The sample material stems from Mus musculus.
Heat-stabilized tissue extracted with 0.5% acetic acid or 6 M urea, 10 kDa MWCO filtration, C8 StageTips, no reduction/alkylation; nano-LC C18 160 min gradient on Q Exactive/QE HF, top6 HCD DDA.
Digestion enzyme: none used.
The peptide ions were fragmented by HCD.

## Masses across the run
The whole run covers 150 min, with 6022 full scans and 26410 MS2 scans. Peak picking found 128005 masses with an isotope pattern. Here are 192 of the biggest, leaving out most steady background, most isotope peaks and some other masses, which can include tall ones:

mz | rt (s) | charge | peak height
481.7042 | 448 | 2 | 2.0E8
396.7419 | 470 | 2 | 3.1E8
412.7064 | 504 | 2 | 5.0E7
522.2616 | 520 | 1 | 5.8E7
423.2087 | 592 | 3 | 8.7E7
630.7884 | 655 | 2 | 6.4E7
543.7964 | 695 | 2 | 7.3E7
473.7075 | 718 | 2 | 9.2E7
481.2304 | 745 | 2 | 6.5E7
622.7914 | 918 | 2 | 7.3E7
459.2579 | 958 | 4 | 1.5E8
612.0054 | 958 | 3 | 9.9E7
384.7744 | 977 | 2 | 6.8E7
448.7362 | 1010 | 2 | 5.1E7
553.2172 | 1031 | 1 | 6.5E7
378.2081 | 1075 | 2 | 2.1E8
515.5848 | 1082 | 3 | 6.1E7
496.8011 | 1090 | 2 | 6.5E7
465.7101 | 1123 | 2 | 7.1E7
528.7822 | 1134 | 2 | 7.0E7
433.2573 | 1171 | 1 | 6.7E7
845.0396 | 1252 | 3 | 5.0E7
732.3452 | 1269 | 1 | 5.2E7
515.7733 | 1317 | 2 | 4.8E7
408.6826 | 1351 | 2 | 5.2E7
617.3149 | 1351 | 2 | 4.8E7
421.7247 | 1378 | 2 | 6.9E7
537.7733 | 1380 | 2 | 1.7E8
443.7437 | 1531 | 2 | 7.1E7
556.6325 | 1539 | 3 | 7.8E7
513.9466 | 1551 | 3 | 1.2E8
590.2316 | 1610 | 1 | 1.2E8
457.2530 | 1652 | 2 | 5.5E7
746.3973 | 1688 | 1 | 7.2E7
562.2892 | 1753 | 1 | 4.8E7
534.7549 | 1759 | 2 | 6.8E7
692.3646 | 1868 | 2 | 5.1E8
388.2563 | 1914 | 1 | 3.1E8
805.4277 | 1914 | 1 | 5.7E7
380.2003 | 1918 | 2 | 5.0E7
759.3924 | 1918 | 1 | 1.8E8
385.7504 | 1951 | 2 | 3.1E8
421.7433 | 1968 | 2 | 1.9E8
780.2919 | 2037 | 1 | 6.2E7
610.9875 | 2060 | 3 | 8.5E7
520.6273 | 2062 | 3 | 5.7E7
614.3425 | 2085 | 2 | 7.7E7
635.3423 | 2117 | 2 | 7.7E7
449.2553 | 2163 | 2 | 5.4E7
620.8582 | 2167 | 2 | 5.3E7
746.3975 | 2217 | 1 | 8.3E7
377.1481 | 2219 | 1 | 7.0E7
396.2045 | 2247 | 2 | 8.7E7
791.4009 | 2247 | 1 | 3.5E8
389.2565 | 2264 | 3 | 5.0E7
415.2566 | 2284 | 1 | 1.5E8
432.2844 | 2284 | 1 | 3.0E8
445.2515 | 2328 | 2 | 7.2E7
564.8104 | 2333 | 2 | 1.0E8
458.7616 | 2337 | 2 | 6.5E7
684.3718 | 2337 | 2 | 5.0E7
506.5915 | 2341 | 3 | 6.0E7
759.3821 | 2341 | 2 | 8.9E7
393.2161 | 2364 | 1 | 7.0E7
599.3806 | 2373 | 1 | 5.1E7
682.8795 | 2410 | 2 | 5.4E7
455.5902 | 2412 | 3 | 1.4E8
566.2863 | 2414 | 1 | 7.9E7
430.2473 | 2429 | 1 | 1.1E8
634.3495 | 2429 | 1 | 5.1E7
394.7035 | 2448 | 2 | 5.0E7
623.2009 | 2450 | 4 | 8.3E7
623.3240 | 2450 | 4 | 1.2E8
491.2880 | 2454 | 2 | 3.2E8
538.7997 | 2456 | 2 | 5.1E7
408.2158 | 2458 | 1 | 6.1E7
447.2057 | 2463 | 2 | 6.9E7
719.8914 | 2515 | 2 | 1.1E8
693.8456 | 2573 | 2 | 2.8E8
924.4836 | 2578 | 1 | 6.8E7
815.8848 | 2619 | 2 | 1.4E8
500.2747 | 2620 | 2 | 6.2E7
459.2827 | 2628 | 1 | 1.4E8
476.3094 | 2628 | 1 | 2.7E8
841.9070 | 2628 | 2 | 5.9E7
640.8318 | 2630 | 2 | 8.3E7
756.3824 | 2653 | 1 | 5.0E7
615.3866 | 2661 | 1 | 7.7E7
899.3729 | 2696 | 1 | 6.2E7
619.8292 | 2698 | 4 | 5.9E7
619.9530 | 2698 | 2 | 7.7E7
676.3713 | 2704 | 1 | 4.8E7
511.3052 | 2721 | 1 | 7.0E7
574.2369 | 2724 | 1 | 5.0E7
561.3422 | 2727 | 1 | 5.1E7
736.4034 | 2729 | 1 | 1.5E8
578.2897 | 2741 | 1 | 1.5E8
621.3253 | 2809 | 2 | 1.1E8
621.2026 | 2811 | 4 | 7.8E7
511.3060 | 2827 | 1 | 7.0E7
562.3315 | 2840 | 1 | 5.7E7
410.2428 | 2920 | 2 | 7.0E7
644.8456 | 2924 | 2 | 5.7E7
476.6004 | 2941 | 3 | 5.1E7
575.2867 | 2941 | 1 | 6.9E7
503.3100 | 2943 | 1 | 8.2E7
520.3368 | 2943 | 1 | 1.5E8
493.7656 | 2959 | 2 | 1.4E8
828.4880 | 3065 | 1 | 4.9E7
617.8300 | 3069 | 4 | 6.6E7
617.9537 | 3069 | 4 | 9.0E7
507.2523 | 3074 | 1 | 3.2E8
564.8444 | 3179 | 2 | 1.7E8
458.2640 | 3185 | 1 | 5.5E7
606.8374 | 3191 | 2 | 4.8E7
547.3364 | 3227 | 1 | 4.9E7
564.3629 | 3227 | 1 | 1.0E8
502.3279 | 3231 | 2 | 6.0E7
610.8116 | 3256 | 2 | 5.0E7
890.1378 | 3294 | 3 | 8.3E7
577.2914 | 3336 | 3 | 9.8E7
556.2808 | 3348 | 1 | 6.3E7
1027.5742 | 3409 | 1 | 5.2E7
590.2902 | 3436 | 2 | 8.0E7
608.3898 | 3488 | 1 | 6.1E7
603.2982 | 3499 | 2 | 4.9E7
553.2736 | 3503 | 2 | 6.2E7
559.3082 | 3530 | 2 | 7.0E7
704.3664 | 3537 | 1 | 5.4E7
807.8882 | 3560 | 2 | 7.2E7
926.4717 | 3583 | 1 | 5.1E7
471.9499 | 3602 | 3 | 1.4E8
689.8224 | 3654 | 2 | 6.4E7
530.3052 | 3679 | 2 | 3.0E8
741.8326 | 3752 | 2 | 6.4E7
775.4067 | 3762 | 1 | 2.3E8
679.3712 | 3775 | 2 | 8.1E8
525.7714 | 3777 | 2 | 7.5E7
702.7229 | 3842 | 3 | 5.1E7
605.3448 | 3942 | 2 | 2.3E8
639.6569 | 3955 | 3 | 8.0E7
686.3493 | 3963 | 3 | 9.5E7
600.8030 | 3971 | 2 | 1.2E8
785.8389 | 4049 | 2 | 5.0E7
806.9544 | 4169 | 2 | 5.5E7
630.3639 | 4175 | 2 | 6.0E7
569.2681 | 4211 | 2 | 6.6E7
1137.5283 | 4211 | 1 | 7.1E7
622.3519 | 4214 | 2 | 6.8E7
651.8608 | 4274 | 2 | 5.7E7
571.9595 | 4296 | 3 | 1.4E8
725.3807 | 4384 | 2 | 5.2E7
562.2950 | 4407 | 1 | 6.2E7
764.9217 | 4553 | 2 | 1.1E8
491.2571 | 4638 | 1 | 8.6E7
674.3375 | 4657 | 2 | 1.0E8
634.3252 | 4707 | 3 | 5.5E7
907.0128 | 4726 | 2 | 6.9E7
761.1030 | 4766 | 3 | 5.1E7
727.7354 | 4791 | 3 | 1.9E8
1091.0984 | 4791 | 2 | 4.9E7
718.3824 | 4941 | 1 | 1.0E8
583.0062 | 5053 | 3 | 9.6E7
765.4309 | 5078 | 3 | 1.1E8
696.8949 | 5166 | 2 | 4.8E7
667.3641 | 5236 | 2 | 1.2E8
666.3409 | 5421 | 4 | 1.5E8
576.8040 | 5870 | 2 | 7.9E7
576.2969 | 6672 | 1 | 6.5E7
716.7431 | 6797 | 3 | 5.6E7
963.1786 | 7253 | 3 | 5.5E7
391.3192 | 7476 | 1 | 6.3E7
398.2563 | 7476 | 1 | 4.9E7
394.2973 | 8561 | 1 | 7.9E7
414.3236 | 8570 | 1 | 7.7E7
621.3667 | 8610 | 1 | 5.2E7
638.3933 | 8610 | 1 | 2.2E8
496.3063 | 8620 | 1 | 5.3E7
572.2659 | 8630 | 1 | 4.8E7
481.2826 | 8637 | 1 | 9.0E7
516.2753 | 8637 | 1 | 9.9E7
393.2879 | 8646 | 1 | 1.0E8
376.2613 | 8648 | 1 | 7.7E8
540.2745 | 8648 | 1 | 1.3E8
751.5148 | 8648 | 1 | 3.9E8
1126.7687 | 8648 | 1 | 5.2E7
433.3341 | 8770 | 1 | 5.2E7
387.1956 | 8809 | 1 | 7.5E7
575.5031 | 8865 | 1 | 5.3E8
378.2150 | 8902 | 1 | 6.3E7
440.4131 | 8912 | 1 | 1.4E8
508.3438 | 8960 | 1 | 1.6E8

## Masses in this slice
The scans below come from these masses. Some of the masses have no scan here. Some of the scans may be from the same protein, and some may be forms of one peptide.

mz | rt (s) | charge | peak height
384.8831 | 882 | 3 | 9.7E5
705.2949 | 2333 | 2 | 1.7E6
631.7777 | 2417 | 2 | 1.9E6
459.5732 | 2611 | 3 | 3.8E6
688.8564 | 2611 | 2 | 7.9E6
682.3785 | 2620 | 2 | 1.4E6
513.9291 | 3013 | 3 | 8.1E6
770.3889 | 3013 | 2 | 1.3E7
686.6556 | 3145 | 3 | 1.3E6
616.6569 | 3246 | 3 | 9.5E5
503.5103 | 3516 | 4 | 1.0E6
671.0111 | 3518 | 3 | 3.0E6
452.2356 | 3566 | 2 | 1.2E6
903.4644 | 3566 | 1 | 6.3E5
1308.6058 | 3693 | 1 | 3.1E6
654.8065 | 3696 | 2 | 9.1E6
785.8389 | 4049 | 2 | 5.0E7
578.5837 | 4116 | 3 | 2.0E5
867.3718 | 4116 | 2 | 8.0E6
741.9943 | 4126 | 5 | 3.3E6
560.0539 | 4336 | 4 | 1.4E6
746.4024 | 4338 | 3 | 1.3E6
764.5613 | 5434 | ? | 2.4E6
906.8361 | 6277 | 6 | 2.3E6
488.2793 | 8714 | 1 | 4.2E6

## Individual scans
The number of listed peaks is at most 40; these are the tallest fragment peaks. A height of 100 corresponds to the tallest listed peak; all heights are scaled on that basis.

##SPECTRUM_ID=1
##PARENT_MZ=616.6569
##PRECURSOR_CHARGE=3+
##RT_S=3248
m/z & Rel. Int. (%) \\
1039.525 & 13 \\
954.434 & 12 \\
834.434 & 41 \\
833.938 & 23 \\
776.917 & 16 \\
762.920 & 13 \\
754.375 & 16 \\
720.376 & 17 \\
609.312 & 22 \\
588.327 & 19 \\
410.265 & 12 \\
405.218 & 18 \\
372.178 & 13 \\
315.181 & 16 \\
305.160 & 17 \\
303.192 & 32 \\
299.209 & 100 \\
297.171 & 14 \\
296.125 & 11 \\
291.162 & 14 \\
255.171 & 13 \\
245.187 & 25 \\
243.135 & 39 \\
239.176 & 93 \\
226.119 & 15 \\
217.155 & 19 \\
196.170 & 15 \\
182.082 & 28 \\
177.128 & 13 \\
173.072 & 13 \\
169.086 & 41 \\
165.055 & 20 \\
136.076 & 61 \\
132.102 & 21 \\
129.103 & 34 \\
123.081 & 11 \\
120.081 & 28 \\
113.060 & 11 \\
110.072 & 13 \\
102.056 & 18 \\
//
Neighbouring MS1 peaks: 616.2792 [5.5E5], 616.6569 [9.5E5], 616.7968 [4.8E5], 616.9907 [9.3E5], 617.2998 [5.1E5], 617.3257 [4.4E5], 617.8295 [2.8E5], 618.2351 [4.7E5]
First choice: SDRLHISPDRVYINY
Confidence in the match: 0.90
From: Macrophage migration inhibitory factor (Mif, P34884)
Ion assignments: 110.072: immonium H, 136.076: immonium Y, 182.082: y1, 296.125: y2, 305.160: b5(2+), 405.218: b7(2+), 609.312: b5, 720.376: b12(2+), 776.917: b13(2+), 833.938: b14(2+), 834.434: b14(2+) M+1, 1039.525: y8

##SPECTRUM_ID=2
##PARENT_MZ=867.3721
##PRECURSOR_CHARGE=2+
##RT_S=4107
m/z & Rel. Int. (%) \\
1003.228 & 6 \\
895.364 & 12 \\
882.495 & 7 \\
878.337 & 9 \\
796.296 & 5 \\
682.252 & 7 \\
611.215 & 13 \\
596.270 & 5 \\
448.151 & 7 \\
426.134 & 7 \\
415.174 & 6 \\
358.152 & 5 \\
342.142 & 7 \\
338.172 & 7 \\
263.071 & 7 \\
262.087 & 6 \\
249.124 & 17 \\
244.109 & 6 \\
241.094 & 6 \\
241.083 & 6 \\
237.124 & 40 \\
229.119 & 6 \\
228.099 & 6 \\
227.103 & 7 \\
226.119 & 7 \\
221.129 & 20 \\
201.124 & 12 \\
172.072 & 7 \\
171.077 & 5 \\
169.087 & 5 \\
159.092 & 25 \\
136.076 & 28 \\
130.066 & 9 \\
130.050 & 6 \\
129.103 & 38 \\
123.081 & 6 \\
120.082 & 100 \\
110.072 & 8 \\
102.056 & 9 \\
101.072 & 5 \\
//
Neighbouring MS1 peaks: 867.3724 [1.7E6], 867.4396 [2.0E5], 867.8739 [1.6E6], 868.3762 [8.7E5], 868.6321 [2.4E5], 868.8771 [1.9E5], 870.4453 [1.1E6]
First choice: YDM[+15.9949]NAANVGWNGSTFA
Confidence in the match: 0.99
From: Macrophage migration inhibitory factor (Mif, P34884)
Ion assignments: 120.082: immonium F, 136.076: immonium Y, 159.092: immonium W, 172.072: int(NG), 221.129: int(TF-CO), 237.124: y2, 244.109: int(GW), 249.124: int(TF), 262.087: int(M[+15.9949]N), 263.071: int(DM[+15.9949]), 338.172: y3, 358.152: int(GWN), 415.174: int(GWNG), 426.134: b3, 448.151: int(DM[+15.9949]NA), 596.270: y6, 611.215: b5, 682.252: b6, 796.296: b7, 878.337: b8-NH3, 895.364: b8

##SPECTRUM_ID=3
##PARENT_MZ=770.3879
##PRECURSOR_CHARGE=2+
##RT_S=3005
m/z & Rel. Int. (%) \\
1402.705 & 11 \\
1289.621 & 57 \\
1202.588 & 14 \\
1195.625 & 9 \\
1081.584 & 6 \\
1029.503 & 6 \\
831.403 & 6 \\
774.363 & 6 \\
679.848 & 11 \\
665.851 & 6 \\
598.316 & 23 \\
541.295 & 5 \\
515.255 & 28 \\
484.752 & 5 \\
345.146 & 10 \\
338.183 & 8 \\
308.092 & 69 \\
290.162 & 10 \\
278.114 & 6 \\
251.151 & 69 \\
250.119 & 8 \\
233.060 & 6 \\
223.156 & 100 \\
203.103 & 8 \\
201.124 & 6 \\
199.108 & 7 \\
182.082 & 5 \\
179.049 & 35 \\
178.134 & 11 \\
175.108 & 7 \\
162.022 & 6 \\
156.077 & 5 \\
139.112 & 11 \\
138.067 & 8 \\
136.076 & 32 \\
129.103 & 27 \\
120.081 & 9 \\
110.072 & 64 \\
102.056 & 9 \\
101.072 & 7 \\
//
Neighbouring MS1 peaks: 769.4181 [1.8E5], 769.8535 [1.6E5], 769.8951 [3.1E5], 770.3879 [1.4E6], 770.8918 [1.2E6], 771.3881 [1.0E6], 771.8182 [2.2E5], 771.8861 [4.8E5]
First choice: HISPDRVYINYY
Confidence in the match: 0.99
From: Macrophage migration inhibitory factor (Mif, P34884)
Ion assignments: 110.072: immonium H, 136.076: immonium Y, 182.082: y1, 201.124: int(IS), 223.156: a2, 250.119: int(NY-CO), 251.151: b2, 278.114: int(NY), 338.183: b3, 345.146: y2, 484.752: b8(2+), 541.295: b9(2+), 598.316: b10(2+), 679.848: b11(2+), 1081.584: b9, 1195.625: b10, 1202.588: y9, 1289.621: y10, 1402.705: y11

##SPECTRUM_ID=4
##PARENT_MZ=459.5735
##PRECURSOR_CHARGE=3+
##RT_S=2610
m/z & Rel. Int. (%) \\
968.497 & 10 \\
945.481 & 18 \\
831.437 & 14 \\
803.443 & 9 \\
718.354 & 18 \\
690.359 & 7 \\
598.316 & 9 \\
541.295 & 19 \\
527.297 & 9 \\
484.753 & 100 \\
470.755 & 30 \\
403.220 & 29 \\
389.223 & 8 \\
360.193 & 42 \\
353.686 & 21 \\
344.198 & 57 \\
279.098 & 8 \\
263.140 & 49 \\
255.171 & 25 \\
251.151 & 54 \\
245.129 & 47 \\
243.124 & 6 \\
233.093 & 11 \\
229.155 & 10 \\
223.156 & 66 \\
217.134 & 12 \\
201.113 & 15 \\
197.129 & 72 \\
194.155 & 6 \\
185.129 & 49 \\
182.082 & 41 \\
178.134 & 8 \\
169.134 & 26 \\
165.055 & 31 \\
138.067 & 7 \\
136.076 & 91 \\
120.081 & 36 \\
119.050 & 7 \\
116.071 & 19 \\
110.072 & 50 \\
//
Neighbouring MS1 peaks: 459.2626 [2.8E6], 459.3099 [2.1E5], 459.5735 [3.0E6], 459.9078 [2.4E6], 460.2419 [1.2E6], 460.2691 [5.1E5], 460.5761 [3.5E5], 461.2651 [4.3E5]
Relative to scan 3, this peptide measures about 163.06 Da lighter. Recurring here: that scan's b2, b8(2+), b9(2+), b10(2+) and y1.
First choice: HISPDRVYINY
Confidence in the match: 0.99
From: Macrophage migration inhibitory factor (Mif, P34884)
Ion assignments: 110.072: immonium H, 136.076: immonium Y, 182.082: y1, 223.156: a2, 251.151: b2, 263.140: int(VY), 279.098: y2-NH3, 353.686: b6(2+), 403.220: b7(2+), 484.753: b8(2+), 541.295: b9(2+), 598.316: b10(2+), 968.497: b8

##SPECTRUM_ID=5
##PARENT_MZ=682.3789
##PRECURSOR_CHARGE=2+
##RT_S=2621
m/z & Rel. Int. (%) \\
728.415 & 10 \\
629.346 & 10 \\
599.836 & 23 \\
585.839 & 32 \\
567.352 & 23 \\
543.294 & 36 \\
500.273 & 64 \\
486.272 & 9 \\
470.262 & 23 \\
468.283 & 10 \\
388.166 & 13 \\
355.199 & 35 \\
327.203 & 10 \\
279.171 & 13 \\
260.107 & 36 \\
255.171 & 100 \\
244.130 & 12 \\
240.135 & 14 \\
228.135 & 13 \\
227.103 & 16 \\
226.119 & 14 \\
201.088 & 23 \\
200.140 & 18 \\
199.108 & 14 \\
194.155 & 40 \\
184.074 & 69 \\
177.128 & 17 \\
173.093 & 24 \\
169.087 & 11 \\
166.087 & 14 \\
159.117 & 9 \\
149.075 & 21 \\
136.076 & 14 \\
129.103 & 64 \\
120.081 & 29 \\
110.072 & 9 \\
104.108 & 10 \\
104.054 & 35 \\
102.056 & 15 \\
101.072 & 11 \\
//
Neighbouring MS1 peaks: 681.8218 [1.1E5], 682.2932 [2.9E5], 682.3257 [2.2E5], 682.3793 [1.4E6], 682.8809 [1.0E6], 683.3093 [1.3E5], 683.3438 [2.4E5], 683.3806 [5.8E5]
First choice: not identified

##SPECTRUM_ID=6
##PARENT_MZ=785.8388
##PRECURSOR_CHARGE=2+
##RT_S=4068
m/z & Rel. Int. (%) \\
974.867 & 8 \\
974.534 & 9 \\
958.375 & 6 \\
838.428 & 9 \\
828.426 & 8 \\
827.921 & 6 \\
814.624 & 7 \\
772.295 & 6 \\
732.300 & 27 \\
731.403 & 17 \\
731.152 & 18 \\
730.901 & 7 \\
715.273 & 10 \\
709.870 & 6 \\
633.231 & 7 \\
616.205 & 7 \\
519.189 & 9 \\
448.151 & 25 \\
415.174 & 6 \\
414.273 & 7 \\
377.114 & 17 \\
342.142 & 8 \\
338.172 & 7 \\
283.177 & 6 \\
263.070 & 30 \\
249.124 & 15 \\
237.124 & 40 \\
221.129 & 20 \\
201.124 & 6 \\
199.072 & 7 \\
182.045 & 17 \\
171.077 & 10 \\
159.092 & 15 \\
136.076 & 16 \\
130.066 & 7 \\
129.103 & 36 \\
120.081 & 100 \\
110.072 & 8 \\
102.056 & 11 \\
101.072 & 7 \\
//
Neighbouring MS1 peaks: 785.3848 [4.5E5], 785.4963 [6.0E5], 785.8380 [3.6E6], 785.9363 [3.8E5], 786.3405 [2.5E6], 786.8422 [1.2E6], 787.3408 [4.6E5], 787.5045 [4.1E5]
Against scan 2, this peptide measures about 163.07 Da lighter. The peaks in common include that scan's y2 and y3. Shifted by that mass: that scan's b3 to 263.070 (b2 here), b5 to 448.151 (b4 here), b6 to 519.189 (b5 here), b7 to 633.231 (b6 here), b8 to 732.300 (b7 here).
First choice: DM[+15.9949]NAANVGWNGSTFA
Confidence in the match: 0.99
From: Macrophage migration inhibitory factor (Mif, P34884)
Ion assignments: 120.081: immonium F, 159.092: immonium W, 199.072: b2-CH4SO, 221.129: int(TF-CO), 237.124: y2, 249.124: int(TF), 263.070: b2, 338.172: y3, 377.114: b3, 415.174: int(GWNG), 448.151: b4, 519.189: b5, 616.205: b6-NH3, 633.231: b6, 715.273: b7-NH3, 732.300: b7, 772.295: b8-NH3, 958.375: b9-NH3

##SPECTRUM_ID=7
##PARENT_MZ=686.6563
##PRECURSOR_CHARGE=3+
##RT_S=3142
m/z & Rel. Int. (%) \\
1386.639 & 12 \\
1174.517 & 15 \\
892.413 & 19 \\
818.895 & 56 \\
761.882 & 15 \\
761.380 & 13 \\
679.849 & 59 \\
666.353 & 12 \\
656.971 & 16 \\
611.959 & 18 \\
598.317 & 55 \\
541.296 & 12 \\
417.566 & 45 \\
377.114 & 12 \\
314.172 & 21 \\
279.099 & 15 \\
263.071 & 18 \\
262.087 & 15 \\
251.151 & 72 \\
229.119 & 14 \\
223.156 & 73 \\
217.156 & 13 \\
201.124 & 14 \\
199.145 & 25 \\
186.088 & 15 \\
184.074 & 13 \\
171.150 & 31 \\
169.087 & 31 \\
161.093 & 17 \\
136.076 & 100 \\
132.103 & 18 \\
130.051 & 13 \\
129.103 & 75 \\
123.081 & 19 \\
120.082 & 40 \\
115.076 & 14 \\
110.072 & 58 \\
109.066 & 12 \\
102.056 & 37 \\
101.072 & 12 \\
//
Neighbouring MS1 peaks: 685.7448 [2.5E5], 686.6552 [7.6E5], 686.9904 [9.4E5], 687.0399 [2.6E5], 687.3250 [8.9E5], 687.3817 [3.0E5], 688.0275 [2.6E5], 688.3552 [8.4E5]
Relative to scan 3, the neutral mass is about 518.19 Da heavier. Shared peaks include that scan's b2, b9(2+), b10(2+) and b11(2+).
First choice: HISPDRVYINYYDM[+15.9949]NAA
Confidence in the match: 0.99
From: Macrophage migration inhibitory factor (Mif, P34884)
Ion assignments: 110.072: immonium H, 136.076: immonium Y, 161.093: y2, 186.088: int(NA), 201.124: int(IS), 223.156: a2, 251.151: b2, 262.087: int(M[+15.9949]N), 263.071: int(DM[+15.9949]), 279.099: int(YD), 377.114: int(DM[+15.9949]N), 541.296: b9(2+), 598.317: b10(2+), 679.849: b11(2+), 761.380: b12(2+), 761.882: b12(2+) M+1, 818.895: b13(2+), 892.413: b14(2+)

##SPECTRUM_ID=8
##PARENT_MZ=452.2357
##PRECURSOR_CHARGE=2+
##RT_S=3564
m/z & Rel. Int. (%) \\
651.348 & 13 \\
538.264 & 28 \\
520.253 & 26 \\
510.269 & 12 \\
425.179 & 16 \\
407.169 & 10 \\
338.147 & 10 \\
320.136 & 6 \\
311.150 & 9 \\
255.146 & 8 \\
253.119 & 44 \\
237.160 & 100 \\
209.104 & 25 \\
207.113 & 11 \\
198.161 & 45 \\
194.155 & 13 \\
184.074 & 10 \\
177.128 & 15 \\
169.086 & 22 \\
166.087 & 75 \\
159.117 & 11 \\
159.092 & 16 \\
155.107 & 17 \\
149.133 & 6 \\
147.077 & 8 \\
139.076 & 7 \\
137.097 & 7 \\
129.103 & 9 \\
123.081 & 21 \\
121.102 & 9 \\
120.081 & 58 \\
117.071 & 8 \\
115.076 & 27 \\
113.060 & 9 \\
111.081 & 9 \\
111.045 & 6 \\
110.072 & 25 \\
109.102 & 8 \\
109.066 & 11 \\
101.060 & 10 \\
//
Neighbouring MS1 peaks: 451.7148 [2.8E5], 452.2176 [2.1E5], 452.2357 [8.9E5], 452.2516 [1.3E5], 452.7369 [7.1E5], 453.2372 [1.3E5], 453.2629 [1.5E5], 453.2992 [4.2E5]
First choice: HAESILSF
Confidence in the match: 0.99
From: Cdc42 effector protein 4 (Cdc42ep4, Q9JM96)
Ion assignments: 110.072: immonium H, 120.081: immonium F, 166.087: y1, 209.104: b2, 253.119: y2, 320.136: b3-H2O, 338.147: b3, 407.169: b4-H2O, 425.179: b4, 510.269: a5, 520.253: b5-H2O, 538.264: b5, 651.348: b6

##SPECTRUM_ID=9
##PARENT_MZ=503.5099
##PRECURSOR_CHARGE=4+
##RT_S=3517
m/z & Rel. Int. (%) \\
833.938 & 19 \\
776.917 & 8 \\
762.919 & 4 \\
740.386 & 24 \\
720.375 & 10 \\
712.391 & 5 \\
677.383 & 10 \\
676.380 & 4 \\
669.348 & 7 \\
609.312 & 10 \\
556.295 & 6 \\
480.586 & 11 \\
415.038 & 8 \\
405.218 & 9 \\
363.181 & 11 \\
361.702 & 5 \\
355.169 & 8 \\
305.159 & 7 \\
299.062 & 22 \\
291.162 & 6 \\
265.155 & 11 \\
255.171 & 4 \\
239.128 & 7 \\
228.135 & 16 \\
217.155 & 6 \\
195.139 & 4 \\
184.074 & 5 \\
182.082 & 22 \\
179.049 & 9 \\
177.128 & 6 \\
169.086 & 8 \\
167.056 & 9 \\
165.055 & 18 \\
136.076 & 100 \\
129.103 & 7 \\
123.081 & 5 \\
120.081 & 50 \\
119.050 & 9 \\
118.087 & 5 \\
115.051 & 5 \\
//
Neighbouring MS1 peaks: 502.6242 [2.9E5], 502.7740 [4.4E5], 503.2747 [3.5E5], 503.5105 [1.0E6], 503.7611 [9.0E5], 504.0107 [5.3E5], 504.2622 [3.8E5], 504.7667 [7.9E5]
Compared with scan 1, the neutral mass is about 163.06 Da heavier. Shared peaks include scan 1's b5, b5(2+), b7(2+), b12(2+), b13(2+), b14(2+) and y1.
First choice: SDRLHISPDRVYINYY
Confidence in the match: 0.90
From: Macrophage migration inhibitory factor (Mif, P34884)
Ion assignments: 136.076: immonium Y, 182.082: y1, 228.135: int(IN), 305.159: b5(2+), 361.702: b6(2+), 405.218: b7(2+), 480.586: b12(3+), 556.295: b14(3+), 609.312: b5, 720.375: b12(2+), 776.917: b13(2+), 833.938: b14(2+)

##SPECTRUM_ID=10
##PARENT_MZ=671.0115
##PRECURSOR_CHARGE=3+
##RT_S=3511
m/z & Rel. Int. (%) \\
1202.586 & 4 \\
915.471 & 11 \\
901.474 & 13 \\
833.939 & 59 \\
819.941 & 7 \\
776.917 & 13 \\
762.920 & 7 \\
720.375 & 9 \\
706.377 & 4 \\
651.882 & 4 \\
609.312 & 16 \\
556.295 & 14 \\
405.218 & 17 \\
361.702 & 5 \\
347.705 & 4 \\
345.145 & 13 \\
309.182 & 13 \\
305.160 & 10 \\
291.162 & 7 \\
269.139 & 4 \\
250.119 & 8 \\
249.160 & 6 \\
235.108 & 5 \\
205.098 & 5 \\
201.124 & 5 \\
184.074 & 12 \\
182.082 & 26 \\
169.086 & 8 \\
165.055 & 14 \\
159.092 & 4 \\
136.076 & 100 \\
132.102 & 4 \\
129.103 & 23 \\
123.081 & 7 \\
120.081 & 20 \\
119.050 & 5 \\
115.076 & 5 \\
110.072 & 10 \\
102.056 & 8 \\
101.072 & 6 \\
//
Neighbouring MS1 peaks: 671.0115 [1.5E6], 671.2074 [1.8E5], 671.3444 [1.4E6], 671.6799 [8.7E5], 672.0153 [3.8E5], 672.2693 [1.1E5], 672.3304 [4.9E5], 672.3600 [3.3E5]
The same neutral mass as scan 9, at another charge and at about the same time. The peaks in common include scan 9's b5, b5(2+), b6(2+), b7(2+), b12(2+), b13(2+), b14(2+) and y1.
First choice: SDRLHISPDRVYINYY
Confidence in the match: 0.90
From: Macrophage migration inhibitory factor (Mif, P34884)
Ion assignments: 110.072: immonium H, 136.076: immonium Y, 182.082: y1, 201.124: int(IS), 305.160: b5(2+), 345.145: y2, 361.702: b6(2+), 405.218: b7(2+), 609.312: b5, 720.375: b12(2+), 776.917: b13(2+), 833.939: b14(2+), 915.471: b15(2+), 1202.586: y9

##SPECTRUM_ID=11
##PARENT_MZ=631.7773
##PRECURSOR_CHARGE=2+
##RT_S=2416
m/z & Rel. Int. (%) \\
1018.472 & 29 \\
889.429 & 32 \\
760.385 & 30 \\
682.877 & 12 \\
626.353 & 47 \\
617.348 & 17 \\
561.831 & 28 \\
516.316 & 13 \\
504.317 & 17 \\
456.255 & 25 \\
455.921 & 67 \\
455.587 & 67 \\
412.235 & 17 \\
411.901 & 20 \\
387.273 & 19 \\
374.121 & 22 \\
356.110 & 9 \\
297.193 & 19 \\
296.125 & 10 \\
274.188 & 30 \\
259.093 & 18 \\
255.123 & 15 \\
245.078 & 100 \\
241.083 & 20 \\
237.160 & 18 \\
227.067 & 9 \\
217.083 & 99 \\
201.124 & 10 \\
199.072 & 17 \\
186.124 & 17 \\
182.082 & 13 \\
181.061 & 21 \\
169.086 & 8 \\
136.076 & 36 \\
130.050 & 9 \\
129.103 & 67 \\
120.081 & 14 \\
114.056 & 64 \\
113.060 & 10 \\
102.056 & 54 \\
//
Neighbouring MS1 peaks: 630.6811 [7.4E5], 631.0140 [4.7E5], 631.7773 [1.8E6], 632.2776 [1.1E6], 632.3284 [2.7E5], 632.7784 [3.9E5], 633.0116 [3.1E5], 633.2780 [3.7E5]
First choice: DEEEEDEIRV
Confidence in the match: 0.99
From: Cdc42 effector protein 4 (Cdc42ep4, Q9JM96)
Ion assignments: 102.056: immonium E, 217.083: a2, 227.067: b2-H2O, 245.078: b2, 274.188: y2, 356.110: b3-H2O, 374.121: b3, 387.273: y3, 516.316: y4, 760.385: y6, 889.429: y7, 1018.472: y8

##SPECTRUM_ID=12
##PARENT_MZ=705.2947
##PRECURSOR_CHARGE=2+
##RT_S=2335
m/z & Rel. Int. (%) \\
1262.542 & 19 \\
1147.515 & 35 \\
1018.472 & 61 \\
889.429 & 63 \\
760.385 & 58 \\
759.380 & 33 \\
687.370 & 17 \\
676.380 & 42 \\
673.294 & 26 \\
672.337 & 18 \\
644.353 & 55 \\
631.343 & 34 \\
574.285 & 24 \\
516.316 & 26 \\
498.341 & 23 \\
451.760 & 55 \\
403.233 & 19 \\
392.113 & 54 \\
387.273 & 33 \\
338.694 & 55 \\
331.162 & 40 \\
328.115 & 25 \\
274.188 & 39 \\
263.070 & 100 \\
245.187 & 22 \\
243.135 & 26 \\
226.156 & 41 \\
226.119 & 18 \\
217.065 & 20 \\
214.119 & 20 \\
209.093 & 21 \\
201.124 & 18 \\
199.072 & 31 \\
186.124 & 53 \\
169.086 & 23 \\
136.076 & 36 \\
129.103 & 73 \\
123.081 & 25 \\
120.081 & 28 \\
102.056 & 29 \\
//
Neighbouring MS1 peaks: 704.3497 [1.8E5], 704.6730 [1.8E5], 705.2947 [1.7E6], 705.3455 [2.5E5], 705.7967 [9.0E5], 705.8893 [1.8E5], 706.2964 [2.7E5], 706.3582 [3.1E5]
Relative to scan 11, this peptide measures about 147.03 Da heavier. Shared peaks include scan 11's y2, y3, y4, y6, y7 and y8. Shifted by that mass: scan 11's b2 to 392.113 (b3 here).
First choice: M[+15.9949]DEEEEDEIRV
Confidence in the match: 0.99
From: Cdc42 effector protein 4 (Cdc42ep4, Q9JM96)
Ion assignments: 102.056: immonium E, 199.072: b2-CH4SO, 263.070: b2, 274.188: y2, 328.115: b3-CH4SO, 387.273: y3, 392.113: b3, 516.316: y4, 631.343: y5, 673.294: precursor-CH4SO(2+), 760.385: y6, 889.429: y7, 1018.472: y8, 1147.515: y9, 1262.542: y10

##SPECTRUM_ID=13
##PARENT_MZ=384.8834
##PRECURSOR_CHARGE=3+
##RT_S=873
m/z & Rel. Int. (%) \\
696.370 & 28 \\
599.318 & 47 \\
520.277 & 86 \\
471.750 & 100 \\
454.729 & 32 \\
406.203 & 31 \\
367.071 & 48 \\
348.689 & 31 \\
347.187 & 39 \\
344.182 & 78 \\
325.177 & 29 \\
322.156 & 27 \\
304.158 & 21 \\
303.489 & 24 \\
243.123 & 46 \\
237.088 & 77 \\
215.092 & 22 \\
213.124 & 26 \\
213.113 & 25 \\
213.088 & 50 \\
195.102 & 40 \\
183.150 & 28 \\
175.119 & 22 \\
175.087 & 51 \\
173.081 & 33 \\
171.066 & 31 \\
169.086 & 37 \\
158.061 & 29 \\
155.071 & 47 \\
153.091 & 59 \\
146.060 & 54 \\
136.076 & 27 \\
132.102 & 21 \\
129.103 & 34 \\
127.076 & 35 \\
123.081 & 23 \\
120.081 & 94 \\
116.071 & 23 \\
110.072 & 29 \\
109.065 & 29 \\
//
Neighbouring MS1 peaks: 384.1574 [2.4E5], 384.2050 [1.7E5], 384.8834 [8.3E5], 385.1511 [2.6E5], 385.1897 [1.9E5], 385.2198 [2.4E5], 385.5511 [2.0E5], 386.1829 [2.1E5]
First choice: KQDLNPDPLI
Confidence in the match: 0.80
Ion assignments: 132.102: y1, 348.689: b6(2+), 406.203: b7(2+), 454.729: b8(2+), 599.318: b5, 696.370: b6

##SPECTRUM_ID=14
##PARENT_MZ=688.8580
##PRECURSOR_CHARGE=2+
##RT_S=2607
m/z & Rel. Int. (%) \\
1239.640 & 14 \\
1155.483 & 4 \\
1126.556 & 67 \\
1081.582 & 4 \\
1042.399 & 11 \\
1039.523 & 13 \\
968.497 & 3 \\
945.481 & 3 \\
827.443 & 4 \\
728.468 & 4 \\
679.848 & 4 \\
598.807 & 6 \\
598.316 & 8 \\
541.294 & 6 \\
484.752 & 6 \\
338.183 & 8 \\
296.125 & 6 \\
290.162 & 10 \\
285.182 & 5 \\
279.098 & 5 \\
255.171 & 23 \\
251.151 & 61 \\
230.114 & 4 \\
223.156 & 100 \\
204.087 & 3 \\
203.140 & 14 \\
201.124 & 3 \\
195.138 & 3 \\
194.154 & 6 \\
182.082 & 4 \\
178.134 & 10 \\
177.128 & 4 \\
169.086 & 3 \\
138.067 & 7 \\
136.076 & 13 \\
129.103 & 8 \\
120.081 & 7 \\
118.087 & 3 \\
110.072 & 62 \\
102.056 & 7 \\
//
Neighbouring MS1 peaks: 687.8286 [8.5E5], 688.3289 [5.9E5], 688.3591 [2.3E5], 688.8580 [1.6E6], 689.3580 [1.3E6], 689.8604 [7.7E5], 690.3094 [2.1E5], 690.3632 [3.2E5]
The same neutral mass as scan 4, at another charge and at about the same time. The peaks in common include scan 4's b2, b8, b8(2+), b9(2+), b10(2+) and y1.
First choice: HISPDRVYINY
Confidence in the match: 0.99
From: Macrophage migration inhibitory factor (Mif, P34884)
Ion assignments: 110.072: immonium H, 136.076: immonium Y, 182.082: y1, 201.124: int(IS), 223.156: a2, 251.151: b2, 279.098: y2-NH3, 296.125: y2, 338.183: b3, 484.752: b8(2+), 541.294: b9(2+), 598.316: b10(2+), 679.848: precursor-H2O(2+), 827.443: y6, 968.497: b8, 1039.523: y8, 1081.582: b9, 1126.556: y9, 1239.640: y10

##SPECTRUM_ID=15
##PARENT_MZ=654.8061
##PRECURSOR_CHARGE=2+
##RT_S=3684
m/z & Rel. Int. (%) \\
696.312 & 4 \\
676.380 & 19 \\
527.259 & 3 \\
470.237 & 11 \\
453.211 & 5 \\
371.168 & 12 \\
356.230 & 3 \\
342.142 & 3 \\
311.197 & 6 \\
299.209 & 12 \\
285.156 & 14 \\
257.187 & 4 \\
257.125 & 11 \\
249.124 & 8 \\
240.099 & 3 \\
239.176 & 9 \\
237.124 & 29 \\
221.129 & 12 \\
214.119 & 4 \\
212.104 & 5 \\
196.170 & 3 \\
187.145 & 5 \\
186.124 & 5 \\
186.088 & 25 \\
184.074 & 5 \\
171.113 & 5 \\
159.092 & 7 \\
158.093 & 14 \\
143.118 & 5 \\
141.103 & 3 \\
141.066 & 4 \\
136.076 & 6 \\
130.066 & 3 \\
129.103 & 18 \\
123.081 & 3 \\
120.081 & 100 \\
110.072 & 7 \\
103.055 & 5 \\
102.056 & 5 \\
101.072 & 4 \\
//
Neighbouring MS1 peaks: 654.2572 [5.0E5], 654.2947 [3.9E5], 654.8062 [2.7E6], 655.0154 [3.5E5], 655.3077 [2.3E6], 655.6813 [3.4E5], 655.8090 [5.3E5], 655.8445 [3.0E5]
Against scan 6, this peptide measures about 262.07 Da lighter. The peaks in common include that scan's y2. Shifted by that mass: that scan's b4 to 186.088 (b2 here), b5 to 257.125 (b3 here), b6 to 371.168 (b4 here), b7 to 470.237 (b5 here).
First choice: NAANVGWNGSTFA
Confidence in the match: 0.99
From: Macrophage migration inhibitory factor (Mif, P34884)
Ion assignments: 120.081: immonium F, 158.093: a2, 159.092: immonium W, 186.088: b2, 186.124: int(NV-CO), 214.119: int(NV), 221.129: int(TF-CO), 237.124: y2, 240.099: b3-NH3, 249.124: int(TF), 257.125: b3, 285.156: int(ANV), 371.168: b4, 453.211: b5-NH3, 470.237: b5, 527.259: b6, 696.312: b7-NH3

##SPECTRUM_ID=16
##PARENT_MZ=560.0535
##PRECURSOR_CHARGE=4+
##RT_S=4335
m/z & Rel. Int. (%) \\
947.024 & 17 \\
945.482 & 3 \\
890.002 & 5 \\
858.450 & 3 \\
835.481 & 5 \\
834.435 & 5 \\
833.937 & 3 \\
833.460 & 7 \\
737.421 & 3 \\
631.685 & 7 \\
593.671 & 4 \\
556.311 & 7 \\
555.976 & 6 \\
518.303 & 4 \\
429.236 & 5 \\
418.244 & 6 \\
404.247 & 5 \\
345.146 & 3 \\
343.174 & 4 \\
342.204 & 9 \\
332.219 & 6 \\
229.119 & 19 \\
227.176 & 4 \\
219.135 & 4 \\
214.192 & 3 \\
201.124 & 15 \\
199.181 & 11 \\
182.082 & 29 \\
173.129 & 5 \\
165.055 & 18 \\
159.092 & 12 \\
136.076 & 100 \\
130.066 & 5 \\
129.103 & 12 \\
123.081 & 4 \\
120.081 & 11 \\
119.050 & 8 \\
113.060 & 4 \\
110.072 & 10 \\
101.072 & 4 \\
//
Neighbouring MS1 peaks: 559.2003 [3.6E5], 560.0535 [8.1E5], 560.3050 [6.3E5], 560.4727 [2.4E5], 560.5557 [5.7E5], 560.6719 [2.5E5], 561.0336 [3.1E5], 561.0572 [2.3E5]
Relative to scan 10, the neutral mass is about 226.17 Da heavier. Shared peaks include scan 10's y1 and y2. Shifted by that mass, divided by the ion's charge: scan 10's b5 to 835.481 (b7 here), b5(2+) to 418.244 (b7(2+) here), b7(2+) to 518.303 (b9(2+) here), b12(2+) to 833.460 (b14(2+) here), b13(2+) to 890.002 (b15(2+) here).
First choice: LLSDRLHISPDRVYINYY
Confidence in the match: 0.90
From: Macrophage migration inhibitory factor (Mif, P34884)
Ion assignments: 110.072: immonium H, 136.076: immonium Y, 173.129: int(LS-CO), 182.082: y1, 199.181: a2, 201.124: int(LS), 227.176: b2, 345.146: y2, 418.244: b7(2+), 429.236: b4, 518.303: b9(2+), 555.976: b14(3+), 556.311: b14(3+) M+1, 593.671: b15(3+), 631.685: b16(3+), 833.460: b14(2+), 835.481: b7, 890.002: b15(2+), 947.024: b16(2+)

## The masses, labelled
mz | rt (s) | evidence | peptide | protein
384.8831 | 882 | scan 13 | KQDLNPDPLI (uncertain) | -
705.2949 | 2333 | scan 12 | M[+15.9949]DEEEEDEIRV | Cdc42ep4
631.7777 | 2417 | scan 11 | DEEEEDEIRV | Cdc42ep4
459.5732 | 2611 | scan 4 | HISPDRVYINY | Mif
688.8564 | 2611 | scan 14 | HISPDRVYINY | Mif
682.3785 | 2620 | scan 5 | not assigned | -
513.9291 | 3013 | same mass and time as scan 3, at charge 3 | HISPDRVYINYY | Mif
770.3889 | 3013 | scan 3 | HISPDRVYINYY | Mif
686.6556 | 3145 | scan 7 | HISPDRVYINYYDM[+15.9949]NAA | Mif
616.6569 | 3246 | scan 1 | SDRLHISPDRVYINY | Mif
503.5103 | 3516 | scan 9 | SDRLHISPDRVYINYY | Mif
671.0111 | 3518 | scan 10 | SDRLHISPDRVYINYY | Mif
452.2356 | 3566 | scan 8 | HAESILSF | Cdc42ep4
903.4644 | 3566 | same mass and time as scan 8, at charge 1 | HAESILSF | Cdc42ep4
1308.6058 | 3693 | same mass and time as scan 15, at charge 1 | NAANVGWNGSTFA | Mif
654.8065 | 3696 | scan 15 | NAANVGWNGSTFA | Mif
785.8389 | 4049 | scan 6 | DM[+15.9949]NAANVGWNGSTFA | Mif
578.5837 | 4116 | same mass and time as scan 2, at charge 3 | YDM[+15.9949]NAANVGWNGSTFA | Mif
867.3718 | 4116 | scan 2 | YDM[+15.9949]NAANVGWNGSTFA | Mif
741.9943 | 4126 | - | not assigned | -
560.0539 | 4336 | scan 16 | LLSDRLHISPDRVYINYY | Mif
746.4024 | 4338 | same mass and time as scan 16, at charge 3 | LLSDRLHISPDRVYINYY | Mif
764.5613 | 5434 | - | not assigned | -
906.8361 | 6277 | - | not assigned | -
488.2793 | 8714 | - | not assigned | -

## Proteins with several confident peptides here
- Scans 1, 2, 3, 4, 6, 7, 9, 10, 14, 15 and 16: 9 peptides of Macrophage migration inhibitory factor (Mif, P34884). These scans cover residues 83-115 of its 115 residues.
- Scans 8, 11 and 12: 3 peptides of Cdc42 effector protein 4 (Cdc42ep4, Q9JM96). These scans cover residues 193-200 and 339-349 of its 349 residues.